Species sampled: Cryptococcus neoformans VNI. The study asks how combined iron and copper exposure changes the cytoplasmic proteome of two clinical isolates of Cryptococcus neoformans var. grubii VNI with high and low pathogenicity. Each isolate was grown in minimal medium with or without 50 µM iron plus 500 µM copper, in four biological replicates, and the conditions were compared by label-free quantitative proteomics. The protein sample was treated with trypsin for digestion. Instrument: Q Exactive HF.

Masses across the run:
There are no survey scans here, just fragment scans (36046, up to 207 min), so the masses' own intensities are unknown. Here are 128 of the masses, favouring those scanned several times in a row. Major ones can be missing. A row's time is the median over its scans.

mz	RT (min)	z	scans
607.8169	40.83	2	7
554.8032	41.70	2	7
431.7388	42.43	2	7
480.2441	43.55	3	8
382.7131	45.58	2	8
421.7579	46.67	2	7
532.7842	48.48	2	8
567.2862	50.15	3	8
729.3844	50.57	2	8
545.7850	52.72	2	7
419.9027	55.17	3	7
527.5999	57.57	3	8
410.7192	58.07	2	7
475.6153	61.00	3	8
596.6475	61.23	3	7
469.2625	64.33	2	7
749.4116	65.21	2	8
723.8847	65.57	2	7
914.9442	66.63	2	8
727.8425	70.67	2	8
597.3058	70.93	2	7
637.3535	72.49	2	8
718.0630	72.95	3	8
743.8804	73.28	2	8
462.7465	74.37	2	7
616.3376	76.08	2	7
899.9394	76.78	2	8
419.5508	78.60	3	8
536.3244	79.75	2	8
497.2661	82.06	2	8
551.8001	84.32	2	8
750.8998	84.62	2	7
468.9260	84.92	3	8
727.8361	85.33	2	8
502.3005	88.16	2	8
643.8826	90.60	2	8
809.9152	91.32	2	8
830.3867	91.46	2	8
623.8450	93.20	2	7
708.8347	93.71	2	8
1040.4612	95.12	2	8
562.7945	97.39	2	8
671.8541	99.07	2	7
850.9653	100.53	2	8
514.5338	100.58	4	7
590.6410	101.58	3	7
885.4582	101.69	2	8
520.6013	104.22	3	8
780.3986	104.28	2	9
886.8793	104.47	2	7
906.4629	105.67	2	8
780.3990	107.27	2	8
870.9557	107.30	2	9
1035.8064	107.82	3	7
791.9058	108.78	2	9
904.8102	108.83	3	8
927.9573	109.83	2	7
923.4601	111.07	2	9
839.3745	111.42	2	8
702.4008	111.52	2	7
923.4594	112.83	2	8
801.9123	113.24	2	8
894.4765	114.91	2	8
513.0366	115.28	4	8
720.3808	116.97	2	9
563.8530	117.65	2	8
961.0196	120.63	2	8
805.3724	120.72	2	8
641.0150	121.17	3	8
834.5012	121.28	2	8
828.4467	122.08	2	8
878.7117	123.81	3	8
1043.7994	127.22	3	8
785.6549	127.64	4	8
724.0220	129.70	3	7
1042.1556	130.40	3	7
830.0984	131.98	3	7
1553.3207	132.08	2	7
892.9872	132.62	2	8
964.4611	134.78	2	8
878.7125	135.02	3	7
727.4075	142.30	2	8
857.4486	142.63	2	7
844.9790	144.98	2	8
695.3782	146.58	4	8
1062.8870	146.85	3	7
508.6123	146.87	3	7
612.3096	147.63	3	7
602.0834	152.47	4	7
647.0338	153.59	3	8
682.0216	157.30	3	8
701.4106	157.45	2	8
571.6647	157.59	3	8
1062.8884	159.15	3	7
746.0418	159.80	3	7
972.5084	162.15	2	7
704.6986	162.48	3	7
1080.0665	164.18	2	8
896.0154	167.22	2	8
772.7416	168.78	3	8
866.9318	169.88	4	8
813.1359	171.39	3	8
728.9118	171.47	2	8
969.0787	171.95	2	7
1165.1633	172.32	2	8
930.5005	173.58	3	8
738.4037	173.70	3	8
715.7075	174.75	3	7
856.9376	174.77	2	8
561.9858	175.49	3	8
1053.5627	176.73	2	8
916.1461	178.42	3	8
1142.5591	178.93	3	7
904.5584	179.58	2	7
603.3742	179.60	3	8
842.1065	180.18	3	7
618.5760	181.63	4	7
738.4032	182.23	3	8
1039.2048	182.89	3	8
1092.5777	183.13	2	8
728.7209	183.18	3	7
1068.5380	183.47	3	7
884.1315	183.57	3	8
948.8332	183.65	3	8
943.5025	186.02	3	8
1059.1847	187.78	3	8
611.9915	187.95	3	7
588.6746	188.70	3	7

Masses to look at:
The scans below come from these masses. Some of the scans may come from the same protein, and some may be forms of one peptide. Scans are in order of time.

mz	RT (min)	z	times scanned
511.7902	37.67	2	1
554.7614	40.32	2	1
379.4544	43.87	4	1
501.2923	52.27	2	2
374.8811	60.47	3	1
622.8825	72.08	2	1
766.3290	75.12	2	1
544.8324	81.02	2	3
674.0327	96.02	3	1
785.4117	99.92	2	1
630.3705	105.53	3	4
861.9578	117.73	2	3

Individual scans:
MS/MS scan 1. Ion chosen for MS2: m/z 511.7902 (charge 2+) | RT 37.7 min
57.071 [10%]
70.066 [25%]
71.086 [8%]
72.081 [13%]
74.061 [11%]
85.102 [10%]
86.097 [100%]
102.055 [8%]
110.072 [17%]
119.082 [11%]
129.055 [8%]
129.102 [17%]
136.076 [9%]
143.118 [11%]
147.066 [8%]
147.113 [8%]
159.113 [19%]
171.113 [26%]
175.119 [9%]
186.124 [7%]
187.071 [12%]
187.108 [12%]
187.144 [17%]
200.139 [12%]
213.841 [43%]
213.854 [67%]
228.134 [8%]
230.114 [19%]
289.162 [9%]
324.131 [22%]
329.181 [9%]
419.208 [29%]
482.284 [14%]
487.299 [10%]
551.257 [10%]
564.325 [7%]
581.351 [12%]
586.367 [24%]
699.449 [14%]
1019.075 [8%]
Candidates, best first:
* DAHLVIQAR: secure, 99%
From: Actin binding protein (CNAG_01375, J9VQ75)
Fragment matches: 72.081 -> V immonium, 86.097 -> L/I immonium, 110.072 -> H immonium, 175.119 -> y_1, 187.071 -> b_2, 324.131 -> b_3, 419.208 -> b_4-H2O, 487.299 -> y_4, 586.367 -> y_5, 699.449 -> y_6

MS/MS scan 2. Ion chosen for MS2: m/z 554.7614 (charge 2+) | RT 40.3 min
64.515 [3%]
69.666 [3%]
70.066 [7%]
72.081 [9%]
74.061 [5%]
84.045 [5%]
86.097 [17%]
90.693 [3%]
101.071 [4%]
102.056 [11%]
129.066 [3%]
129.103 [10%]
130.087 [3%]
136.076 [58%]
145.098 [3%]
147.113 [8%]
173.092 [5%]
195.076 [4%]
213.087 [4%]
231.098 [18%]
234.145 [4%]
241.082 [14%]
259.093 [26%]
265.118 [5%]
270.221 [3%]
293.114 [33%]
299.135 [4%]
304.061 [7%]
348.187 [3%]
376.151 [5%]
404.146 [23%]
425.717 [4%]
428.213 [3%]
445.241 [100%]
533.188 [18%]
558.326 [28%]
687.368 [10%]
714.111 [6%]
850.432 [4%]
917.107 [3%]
Candidates, best first:
* EEYEIPNSK: secure, 99%
From: Kynureninase (BNA5, J9VHN5)
Fragment matches: 70.066 -> P immonium, 84.045 -> E-H2O immonium, 86.097 -> L/I immonium, 102.056 -> a_1, 129.103 -> y_1-H2O, 130.087 -> y_1-NH3, 136.076 -> Y immonium, 147.113 -> y_1, 231.098 -> a_2, 234.145 -> y_2, 241.082 -> b_2-H2O, 259.093 -> b_2, 265.118 -> internal EY-CO, 293.114 -> internal EY, 299.135 -> internal PNS, 348.187 -> y_3, 404.146 -> b_3-H2O, 425.717 -> y_7^2, 428.213 -> y_4-NH3, 445.241 -> y_4, 533.188 -> b_4-H2O, 558.326 -> y_5, 687.368 -> y_6, 850.432 -> y_7

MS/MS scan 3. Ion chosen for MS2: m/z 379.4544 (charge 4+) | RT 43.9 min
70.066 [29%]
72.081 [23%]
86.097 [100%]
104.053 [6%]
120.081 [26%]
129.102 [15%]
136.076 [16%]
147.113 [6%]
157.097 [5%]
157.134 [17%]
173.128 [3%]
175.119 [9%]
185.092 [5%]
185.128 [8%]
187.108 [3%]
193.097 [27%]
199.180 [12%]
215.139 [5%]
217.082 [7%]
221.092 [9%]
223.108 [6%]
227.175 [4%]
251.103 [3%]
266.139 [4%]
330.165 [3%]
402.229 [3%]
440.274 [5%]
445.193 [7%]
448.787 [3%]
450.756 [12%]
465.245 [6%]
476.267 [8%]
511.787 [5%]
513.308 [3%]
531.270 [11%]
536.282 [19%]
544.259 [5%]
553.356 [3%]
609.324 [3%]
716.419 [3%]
Candidates, best first:
* SELDVAPSYIHKR: secure, 99%
From: Actin binding protein (CNAG_01375, J9VQ75)
Fragment matches: 70.066 -> P immonium, 72.081 -> V immonium, 86.097 -> L/I immonium, 136.076 -> Y immonium, 157.097 -> internal PS-CO, 175.119 -> y_1, 185.092 -> internal PS, 217.082 -> b_2, 223.108 -> internal SY-CO, 251.103 -> internal SY, 330.165 -> b_3, 402.229 -> y_6^2, 440.274 -> y_3, 445.193 -> b_4, 450.756 -> y_7^2, 544.259 -> b_5, 553.356 -> y_4, 716.419 -> y_5

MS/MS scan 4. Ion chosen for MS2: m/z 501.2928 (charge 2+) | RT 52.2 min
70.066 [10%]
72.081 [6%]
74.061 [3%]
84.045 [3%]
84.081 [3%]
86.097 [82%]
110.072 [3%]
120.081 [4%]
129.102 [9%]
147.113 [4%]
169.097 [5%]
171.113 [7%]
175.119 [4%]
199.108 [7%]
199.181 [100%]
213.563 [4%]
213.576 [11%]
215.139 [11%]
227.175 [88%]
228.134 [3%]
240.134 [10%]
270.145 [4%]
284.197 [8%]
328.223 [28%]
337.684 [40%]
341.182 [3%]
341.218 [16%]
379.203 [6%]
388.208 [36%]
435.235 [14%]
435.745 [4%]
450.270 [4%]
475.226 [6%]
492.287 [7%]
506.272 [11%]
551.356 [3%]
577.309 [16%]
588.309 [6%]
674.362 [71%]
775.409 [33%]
Candidates, best first:
* IITPAAPYR: secure, 99%
From: Kynureninase (BNA5, J9VHN5)
Fragment matches: 70.066 -> P immonium, 74.061 -> T immonium, 86.097 -> L/I immonium, 169.097 -> internal PA, 171.113 -> internal TP-CO, 175.119 -> y_1, 199.108 -> internal TP, 199.181 -> a_2, 215.139 -> internal IT, 227.175 -> b_2, 240.134 -> internal PAA, 270.145 -> internal TPA, 328.223 -> b_3, 337.684 -> y_6^2, 341.182 -> internal TPAA, 379.203 -> y_7-H2O^2, 388.208 -> y_7^2, 435.235 -> y_3, 435.745 -> y_8-H2O^2, 492.287 -> precursor-H2O^2, 506.272 -> y_4, 577.309 -> y_5, 674.362 -> y_6, 775.409 -> y_7

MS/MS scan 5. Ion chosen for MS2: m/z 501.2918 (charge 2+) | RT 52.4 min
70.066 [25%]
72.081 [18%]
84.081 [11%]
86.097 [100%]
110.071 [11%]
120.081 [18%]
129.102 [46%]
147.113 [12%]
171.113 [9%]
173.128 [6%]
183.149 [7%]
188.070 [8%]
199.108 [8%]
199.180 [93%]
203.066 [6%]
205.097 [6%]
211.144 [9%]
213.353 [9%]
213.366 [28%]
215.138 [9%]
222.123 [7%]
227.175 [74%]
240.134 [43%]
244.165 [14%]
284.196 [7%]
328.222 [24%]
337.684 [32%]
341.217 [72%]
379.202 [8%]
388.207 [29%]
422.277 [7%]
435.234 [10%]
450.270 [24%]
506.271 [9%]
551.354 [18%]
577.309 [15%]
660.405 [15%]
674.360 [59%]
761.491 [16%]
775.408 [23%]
The same precursor as scan 4 and at about the same time. Recurring here: that scan's b_3, y_3, y_4, y_5, y_6, y_6^2, y_7 and y_7^2.
Candidates, best first:
* IITPAAPYR: secure, 99%
From: Kynureninase (BNA5, J9VHN5)
Fragment matches: 70.066 -> P immonium, 86.097 -> L/I immonium, 171.113 -> internal TP-CO, 199.108 -> internal TP, 199.180 -> a_2, 215.138 -> internal IT, 227.175 -> b_2, 240.134 -> internal PAA, 328.222 -> b_3, 337.684 -> y_6^2, 379.202 -> y_7-H2O^2, 388.207 -> y_7^2, 435.234 -> y_3, 506.271 -> y_4, 577.309 -> y_5, 674.360 -> y_6, 775.408 -> y_7

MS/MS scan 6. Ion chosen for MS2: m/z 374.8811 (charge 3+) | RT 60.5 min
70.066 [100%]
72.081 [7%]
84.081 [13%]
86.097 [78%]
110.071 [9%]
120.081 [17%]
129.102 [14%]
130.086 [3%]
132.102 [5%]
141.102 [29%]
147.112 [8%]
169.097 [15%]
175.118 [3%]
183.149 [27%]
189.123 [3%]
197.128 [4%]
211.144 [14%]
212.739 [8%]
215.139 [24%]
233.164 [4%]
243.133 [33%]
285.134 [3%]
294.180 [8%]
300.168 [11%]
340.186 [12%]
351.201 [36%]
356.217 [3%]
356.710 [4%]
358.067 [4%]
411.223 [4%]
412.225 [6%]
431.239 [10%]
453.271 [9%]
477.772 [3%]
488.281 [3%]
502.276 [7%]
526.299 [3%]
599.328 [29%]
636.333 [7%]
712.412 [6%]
Candidates, best first:
* APLELPAHFK: secure, 99%
From: Uncharacterized protein (CNAG_00679, J9VFD7)
Fragment matches: 70.066 -> P immonium, 84.081 -> K-NH3 immonium, 86.097 -> L/I immonium, 110.071 -> H immonium, 120.081 -> F immonium, 129.102 -> y_1-H2O, 130.086 -> y_1-NH3, 141.102 -> a_2, 147.112 -> y_1, 169.097 -> b_2, 183.149 -> internal PL-CO, 211.144 -> internal PL, 215.139 -> internal LE-CO, 243.133 -> internal LE, 285.134 -> internal HF, 294.180 -> y_2, 300.168 -> y_5^2, 340.186 -> internal PLE, 351.201 -> y_9^3, 356.217 -> internal LEL, 356.710 -> y_6^2, 411.223 -> b_4, 412.225 -> y_7-H2O^2, 431.239 -> y_3, 453.271 -> internal PLEL, 477.772 -> y_8^2, 502.276 -> y_4, 526.299 -> y_9^2, 599.328 -> y_5, 712.412 -> y_6

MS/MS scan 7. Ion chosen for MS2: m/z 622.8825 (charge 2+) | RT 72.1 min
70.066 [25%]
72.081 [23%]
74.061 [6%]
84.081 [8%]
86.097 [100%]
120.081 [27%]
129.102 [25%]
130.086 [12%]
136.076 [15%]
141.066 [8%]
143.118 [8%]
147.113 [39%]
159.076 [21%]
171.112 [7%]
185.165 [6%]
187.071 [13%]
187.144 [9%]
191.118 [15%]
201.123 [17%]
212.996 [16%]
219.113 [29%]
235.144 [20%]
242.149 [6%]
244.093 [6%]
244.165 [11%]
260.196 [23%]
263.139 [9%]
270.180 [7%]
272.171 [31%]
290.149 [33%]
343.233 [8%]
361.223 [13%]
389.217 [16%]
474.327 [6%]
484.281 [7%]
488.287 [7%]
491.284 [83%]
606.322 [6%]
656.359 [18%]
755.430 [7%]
Candidates, best first:
* RLTGTLETILK: probable, 90%
From: Kynureninase (BNA5, J9VHN5)
Fragment matches: 74.061 -> T immonium, 84.081 -> K-NH3 immonium, 86.097 -> L/I immonium, 129.102 -> y_1-H2O, 130.086 -> y_1-NH3, 147.113 -> y_1, 260.196 -> y_2, 474.327 -> y_4, 484.281 -> b_9-H2O^2, 488.287 -> y_9^2
Another precursor seems to contribute: FAAVVVPSEPVK, charge 2, m/z 621.86; its peaks: 219.113 -> b_2, 290.149 -> b_3, 343.233 -> y_3, 389.217 -> b_4, 656.359 -> y_6, 755.430 -> y_7

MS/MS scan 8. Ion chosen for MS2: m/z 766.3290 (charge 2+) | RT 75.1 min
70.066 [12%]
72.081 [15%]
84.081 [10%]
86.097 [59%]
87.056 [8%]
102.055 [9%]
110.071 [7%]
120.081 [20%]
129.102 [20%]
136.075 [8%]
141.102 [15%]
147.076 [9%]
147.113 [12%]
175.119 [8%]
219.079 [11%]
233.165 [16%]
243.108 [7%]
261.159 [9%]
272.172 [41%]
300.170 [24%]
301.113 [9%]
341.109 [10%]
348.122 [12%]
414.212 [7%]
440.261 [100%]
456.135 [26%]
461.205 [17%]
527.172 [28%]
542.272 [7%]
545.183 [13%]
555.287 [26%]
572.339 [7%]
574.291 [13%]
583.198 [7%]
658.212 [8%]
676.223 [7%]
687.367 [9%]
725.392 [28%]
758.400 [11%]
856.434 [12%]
Candidates, best first:
* EDNDAMMGLDPAPR: secure, 99%
From: Uncharacterized protein (CNAG_00679, J9VFD7)
Fragment matches: 70.066 -> P immonium, 86.097 -> L/I immonium, 87.056 -> N immonium, 102.055 -> a_1, 175.119 -> y_1, 272.172 -> y_2, 301.113 -> internal NDA, 341.109 -> b_3-H2O, 440.261 -> y_4, 456.135 -> b_4-H2O, 527.172 -> b_5-H2O, 545.183 -> b_5, 555.287 -> y_5, 658.212 -> b_6-H2O, 676.223 -> b_6, 725.392 -> y_7, 856.434 -> y_8
Another precursor seems to contribute: IWNQMVADATGPVK, charge 2, m/z 765.39; its peaks: 147.113 -> y_1, 300.170 -> b_2, 414.212 -> b_3, 542.272 -> b_4, 572.339 -> y_6, 687.367 -> y_7, 758.400 -> y_8

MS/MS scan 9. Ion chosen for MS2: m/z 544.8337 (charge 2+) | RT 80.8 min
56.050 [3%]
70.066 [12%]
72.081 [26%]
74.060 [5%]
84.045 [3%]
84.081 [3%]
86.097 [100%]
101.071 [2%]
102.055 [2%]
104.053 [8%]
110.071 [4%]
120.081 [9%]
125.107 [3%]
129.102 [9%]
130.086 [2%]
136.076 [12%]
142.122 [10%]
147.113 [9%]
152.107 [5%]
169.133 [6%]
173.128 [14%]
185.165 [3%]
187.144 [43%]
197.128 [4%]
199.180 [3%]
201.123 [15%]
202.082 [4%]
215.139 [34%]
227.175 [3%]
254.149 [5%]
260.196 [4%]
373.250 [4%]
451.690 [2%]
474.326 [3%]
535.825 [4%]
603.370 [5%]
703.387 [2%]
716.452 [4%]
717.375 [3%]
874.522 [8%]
Compared with scan 7, this peptide measures about 156.10 Da lighter. Shared peaks include scan 7's y_1, y_2 and y_4.
Candidates, best first:
* LTGTLETILK: secure, 99%
From: Kynureninase (BNA5, J9VHN5)
Fragment matches: 74.060 -> T immonium, 84.045 -> E-H2O immonium, 84.081 -> K-NH3 immonium, 86.097 -> L/I immonium, 102.055 -> E immonium, 129.102 -> y_1-H2O, 130.086 -> y_1-NH3, 147.113 -> y_1, 187.144 -> a_2, 197.128 -> b_2-H2O, 199.180 -> internal IL-CO, 215.139 -> b_2, 227.175 -> internal IL, 254.149 -> b_3-H2O, 260.196 -> y_2, 474.326 -> y_4, 535.825 -> precursor-H2O^2, 603.370 -> y_5, 716.452 -> y_6, 874.522 -> y_8

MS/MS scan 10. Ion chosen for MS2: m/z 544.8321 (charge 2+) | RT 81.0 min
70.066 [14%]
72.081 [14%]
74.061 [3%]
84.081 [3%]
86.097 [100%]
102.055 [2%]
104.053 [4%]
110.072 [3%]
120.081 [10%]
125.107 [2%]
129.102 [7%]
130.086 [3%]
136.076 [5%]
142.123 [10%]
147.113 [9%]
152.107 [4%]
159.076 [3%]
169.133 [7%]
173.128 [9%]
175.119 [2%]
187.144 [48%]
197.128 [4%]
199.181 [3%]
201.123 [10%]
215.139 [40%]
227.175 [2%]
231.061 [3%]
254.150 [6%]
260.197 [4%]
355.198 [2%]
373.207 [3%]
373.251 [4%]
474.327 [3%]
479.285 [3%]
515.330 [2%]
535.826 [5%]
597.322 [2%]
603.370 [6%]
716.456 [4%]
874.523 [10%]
The same precursor as scan 9 and at about the same time. Shared peaks include scan 9's b_2, y_1, y_2, y_4, y_5, y_6 and y_8.
Candidates, best first:
* LTGTLETILK: secure, 99%
From: Kynureninase (BNA5, J9VHN5)
Fragment matches: 74.061 -> T immonium, 84.081 -> K-NH3 immonium, 86.097 -> L/I immonium, 102.055 -> E immonium, 129.102 -> y_1-H2O, 130.086 -> y_1-NH3, 147.113 -> y_1, 159.076 -> internal TG, 187.144 -> a_2, 197.128 -> b_2-H2O, 199.181 -> internal IL-CO, 215.139 -> b_2, 227.175 -> internal IL, 254.150 -> b_3-H2O, 260.197 -> y_2, 355.198 -> b_4-H2O, 373.207 -> b_4, 474.327 -> y_4, 479.285 -> y_9-H2O^2, 535.826 -> precursor-H2O^2, 597.322 -> b_6-H2O, 603.370 -> y_5, 716.456 -> y_6, 874.523 -> y_8

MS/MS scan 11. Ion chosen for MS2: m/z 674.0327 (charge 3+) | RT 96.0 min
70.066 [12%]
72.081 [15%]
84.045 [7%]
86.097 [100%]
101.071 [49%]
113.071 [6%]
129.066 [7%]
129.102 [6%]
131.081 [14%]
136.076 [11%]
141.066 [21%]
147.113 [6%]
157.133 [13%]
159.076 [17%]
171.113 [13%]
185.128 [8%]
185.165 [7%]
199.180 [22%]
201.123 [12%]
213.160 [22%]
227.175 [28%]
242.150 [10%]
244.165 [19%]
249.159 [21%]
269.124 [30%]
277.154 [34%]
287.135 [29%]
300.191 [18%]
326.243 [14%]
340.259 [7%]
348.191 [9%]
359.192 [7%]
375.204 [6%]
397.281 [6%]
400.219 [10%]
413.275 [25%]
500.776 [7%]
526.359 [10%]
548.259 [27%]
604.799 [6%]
Candidates, best first:
* GTQLSLVILPEEEHVMPK: probable, 90%
From: Kynureninase (BNA5, J9VHN5)
Fragment matches: 70.066 -> P immonium, 72.081 -> V immonium, 84.045 -> E-H2O immonium, 86.097 -> L/I immonium, 101.071 -> Q immonium, 129.102 -> y_1-H2O, 131.081 -> a_2, 141.066 -> b_2-H2O, 147.113 -> y_1, 159.076 -> b_2, 185.165 -> internal LV-CO, 199.180 -> internal IL-CO, 201.123 -> internal LS, 213.160 -> internal LV, 227.175 -> internal IL, 242.150 -> internal QL, 244.165 -> y_2, 269.124 -> b_3-H2O, 287.135 -> b_3, 300.191 -> internal SLV, 326.243 -> internal LVI, 375.204 -> y_3, 400.219 -> b_4, 413.275 -> internal LSLV, 548.259 -> y_9^2, 604.799 -> y_10^2

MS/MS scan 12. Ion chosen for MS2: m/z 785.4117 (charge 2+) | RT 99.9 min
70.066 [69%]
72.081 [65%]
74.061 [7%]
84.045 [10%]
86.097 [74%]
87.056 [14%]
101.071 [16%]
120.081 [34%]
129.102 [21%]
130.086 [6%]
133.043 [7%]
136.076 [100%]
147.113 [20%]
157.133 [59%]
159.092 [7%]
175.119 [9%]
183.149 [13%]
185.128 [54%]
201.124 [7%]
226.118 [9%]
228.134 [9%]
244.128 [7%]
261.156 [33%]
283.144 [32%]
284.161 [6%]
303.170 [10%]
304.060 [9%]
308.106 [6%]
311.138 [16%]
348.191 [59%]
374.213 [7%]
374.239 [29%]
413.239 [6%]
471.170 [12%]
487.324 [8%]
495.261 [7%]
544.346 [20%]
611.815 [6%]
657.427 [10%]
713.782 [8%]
Candidates, best first:
* AIYFC[+57.0215]GNSLGLLNK: secure, 99%
From: Kynureninase (BNA5, J9VHN5)
Fragment matches: 86.097 -> L/I immonium, 87.056 -> N immonium, 120.081 -> F immonium, 129.102 -> y_1-H2O, 130.086 -> y_1-NH3, 133.043 -> C(cam) immonium, 136.076 -> Y immonium, 147.113 -> y_1, 157.133 -> a_2, 185.128 -> b_2, 201.124 -> internal SL, 228.134 -> internal LN, 244.128 -> y_2-NH3, 261.156 -> y_2, 283.144 -> internal YF-CO, 308.106 -> internal FC[+57.0215], 311.138 -> internal YF, 348.191 -> b_3, 374.239 -> y_3, 471.170 -> internal YFC[+57.0215], 487.324 -> y_4, 495.261 -> b_4, 544.346 -> y_5, 611.815 -> y_11^2, 657.427 -> y_6

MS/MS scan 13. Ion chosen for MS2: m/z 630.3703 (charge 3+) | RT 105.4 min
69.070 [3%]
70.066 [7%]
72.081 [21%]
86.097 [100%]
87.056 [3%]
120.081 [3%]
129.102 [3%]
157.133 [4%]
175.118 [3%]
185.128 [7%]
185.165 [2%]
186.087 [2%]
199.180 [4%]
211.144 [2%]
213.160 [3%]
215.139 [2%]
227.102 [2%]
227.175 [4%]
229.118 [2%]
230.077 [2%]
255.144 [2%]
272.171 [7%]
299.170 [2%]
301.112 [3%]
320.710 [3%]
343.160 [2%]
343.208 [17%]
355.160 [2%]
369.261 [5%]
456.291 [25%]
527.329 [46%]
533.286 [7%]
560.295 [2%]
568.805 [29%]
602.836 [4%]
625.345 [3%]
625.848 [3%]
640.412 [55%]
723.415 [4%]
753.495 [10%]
Candidates, best first:
* VLRPEQIDNAIIALAPR: secure, 99%
From: Kynureninase (BNA5, J9VHN5)
Fragment matches: 70.066 -> P immonium, 72.081 -> V immonium, 86.097 -> L/I immonium, 87.056 -> N immonium, 157.133 -> internal AI-CO, 175.118 -> y_1, 185.128 -> internal AI, 185.165 -> a_2, 186.087 -> internal NA, 199.180 -> internal II-CO, 213.160 -> b_2, 227.102 -> internal PE, 227.175 -> internal II, 229.118 -> internal ID, 230.077 -> internal DN, 255.144 -> y_2-NH3, 272.171 -> y_2, 299.170 -> internal NAI, 301.112 -> internal DNA, 320.710 -> y_6^2, 343.160 -> internal IDN, 343.208 -> y_3, 355.160 -> internal PEQ, 369.261 -> b_3, 456.291 -> y_4, 527.329 -> y_5, 533.286 -> b_9^2, 560.295 -> b_10-NH3^2, 568.805 -> b_10^2, 625.345 -> b_11^2, 625.848 -> b_11^2 M+1, 640.412 -> y_6, 723.415 -> b_6, 753.495 -> y_7

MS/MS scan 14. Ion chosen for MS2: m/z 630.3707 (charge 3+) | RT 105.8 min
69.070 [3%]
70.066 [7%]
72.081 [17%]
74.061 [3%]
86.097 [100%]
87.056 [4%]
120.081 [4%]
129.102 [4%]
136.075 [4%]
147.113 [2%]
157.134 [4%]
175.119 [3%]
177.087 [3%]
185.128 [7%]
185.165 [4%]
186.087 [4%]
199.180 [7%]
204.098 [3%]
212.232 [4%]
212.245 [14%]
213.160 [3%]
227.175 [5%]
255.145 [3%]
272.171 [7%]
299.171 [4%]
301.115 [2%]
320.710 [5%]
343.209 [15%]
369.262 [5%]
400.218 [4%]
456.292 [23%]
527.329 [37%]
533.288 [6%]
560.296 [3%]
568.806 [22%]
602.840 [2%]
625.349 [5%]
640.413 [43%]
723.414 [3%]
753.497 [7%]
The same precursor as scan 13 and at about the same time. Shared peaks include that scan's y_1, y_2, y_3, y_4, y_5, y_6, y_6^2 and y_7.
Candidates, best first:
* VLRPEQIDNAIIALAPR: secure, 99%
From: Kynureninase (BNA5, J9VHN5)
Fragment matches: 70.066 -> P immonium, 72.081 -> V immonium, 86.097 -> L/I immonium, 87.056 -> N immonium, 157.134 -> internal AI-CO, 175.119 -> y_1, 185.128 -> internal AI, 185.165 -> a_2, 186.087 -> internal NA, 199.180 -> internal II-CO, 213.160 -> b_2, 227.175 -> internal II, 255.145 -> y_2-NH3, 272.171 -> y_2, 299.171 -> internal NAI, 301.115 -> internal DNA, 320.710 -> y_6^2, 343.209 -> y_3, 369.262 -> b_3, 456.292 -> y_4, 527.329 -> y_5, 533.288 -> b_9^2, 560.296 -> b_10-NH3^2, 568.806 -> b_10^2, 625.349 -> b_11^2, 640.413 -> y_6, 723.414 -> b_6, 753.497 -> y_7

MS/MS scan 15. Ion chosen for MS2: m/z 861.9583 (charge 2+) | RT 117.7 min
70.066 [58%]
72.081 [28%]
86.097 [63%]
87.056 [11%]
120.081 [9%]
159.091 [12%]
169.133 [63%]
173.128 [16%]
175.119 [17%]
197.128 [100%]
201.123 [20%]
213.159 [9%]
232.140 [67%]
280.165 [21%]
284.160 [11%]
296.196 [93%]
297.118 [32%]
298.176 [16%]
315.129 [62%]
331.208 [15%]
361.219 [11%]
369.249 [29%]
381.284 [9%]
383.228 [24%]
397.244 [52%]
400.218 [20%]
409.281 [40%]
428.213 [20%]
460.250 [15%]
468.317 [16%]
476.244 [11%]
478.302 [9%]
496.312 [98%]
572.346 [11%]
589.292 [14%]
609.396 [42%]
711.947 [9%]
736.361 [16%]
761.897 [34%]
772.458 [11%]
Candidates, best first:
* LSPVVLYNTFEEVGR: secure, 99%
From: Kynureninase (BNA5, J9VHN5)
Fragment matches: 70.066 -> P immonium, 72.081 -> V immonium, 86.097 -> L/I immonium, 87.056 -> N immonium, 120.081 -> F immonium, 169.133 -> internal PV-CO, 173.128 -> a_2, 175.119 -> y_1, 197.128 -> internal PV, 201.123 -> b_2, 213.159 -> internal VL, 232.140 -> y_2, 280.165 -> b_3-H2O, 284.160 -> internal SPV, 296.196 -> internal PVV, 298.176 -> b_3, 331.208 -> y_3, 369.249 -> a_4, 383.228 -> internal SPVV, 397.244 -> b_4, 409.281 -> internal PVVL, 460.250 -> y_4, 468.317 -> a_5, 478.302 -> b_5-H2O, 496.312 -> b_5, 572.346 -> internal PVVLY, 589.292 -> y_5, 609.396 -> b_6, 736.361 -> y_6, 761.897 -> y_13^2, 772.458 -> b_7

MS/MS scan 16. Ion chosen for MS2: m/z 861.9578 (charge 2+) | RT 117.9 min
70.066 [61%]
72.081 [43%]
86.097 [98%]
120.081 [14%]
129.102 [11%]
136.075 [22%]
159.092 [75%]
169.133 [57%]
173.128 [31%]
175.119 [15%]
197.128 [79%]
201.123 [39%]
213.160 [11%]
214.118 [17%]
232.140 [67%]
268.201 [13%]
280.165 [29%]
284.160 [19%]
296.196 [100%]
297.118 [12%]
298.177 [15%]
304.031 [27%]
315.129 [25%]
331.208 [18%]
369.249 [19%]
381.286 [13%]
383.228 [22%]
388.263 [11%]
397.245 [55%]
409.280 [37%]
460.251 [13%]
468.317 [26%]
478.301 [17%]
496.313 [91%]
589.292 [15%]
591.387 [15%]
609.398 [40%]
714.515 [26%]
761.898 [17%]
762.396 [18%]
Same precursor as scan 15 and at about the same time. Shared peaks include that scan's b_5, b_6, y_1, y_2, y_3, y_4, y_5 and y_13^2.
Candidates, best first:
* LSPVVLYNTFEEVGR: secure, 99%
From: Kynureninase (BNA5, J9VHN5)
Fragment matches: 70.066 -> P immonium, 72.081 -> V immonium, 86.097 -> L/I immonium, 120.081 -> F immonium, 136.075 -> Y immonium, 169.133 -> internal PV-CO, 173.128 -> a_2, 175.119 -> y_1, 197.128 -> internal PV, 201.123 -> b_2, 213.160 -> internal VL, 232.140 -> y_2, 280.165 -> b_3-H2O, 284.160 -> internal SPV, 296.196 -> internal PVV, 298.177 -> b_3, 331.208 -> y_3, 369.249 -> a_4, 383.228 -> internal SPVV, 397.245 -> b_4, 409.280 -> internal PVVL, 460.251 -> y_4, 468.317 -> a_5, 478.301 -> b_5-H2O, 496.313 -> b_5, 589.292 -> y_5, 591.387 -> b_6-H2O, 609.398 -> b_6, 761.898 -> y_13^2, 762.396 -> y_13^2 M+1

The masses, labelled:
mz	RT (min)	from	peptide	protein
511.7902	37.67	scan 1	DAHLVIQAR	Actin binding protein (J9VQ75)
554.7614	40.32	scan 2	EEYEIPNSK	BNA5
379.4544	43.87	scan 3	SELDVAPSYIHKR	Actin binding protein (J9VQ75)
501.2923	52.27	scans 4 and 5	IITPAAPYR	BNA5
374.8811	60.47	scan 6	APLELPAHFK	Uncharacterized protein (J9VFD7)
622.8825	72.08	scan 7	RLTGTLETILK	BNA5
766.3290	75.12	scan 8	EDNDAMMGLDPAPR	Uncharacterized protein (J9VFD7)
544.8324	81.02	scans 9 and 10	LTGTLETILK	BNA5
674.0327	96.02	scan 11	GTQLSLVILPEEEHVMPK	BNA5
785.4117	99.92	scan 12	AIYFC[+57.0215]GNSLGLLNK	BNA5
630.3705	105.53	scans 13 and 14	VLRPEQIDNAIIALAPR	BNA5
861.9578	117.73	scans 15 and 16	LSPVVLYNTFEEVGR	BNA5

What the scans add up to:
- Scans 1 and 3: 2 peptides of Actin binding protein (CNAG_01375, J9VQ75). These scans cover residues 106-127 of its 686 residues.
- Scans 2, 4, 5, 7, 9, 10, 11, 12, 13, 14, 15 and 16: 8 peptides of Kynureninase (BNA5, J9VHN5). These scans cover residues 25-33, 43-56, 159-175, 344-354, 373-399 and 421-435 of its 453 residues.
- Scans 6 and 8: 2 peptides of Uncharacterized protein (CNAG_00679, J9VFD7). These scans cover residues 42-65 of its 114 residues.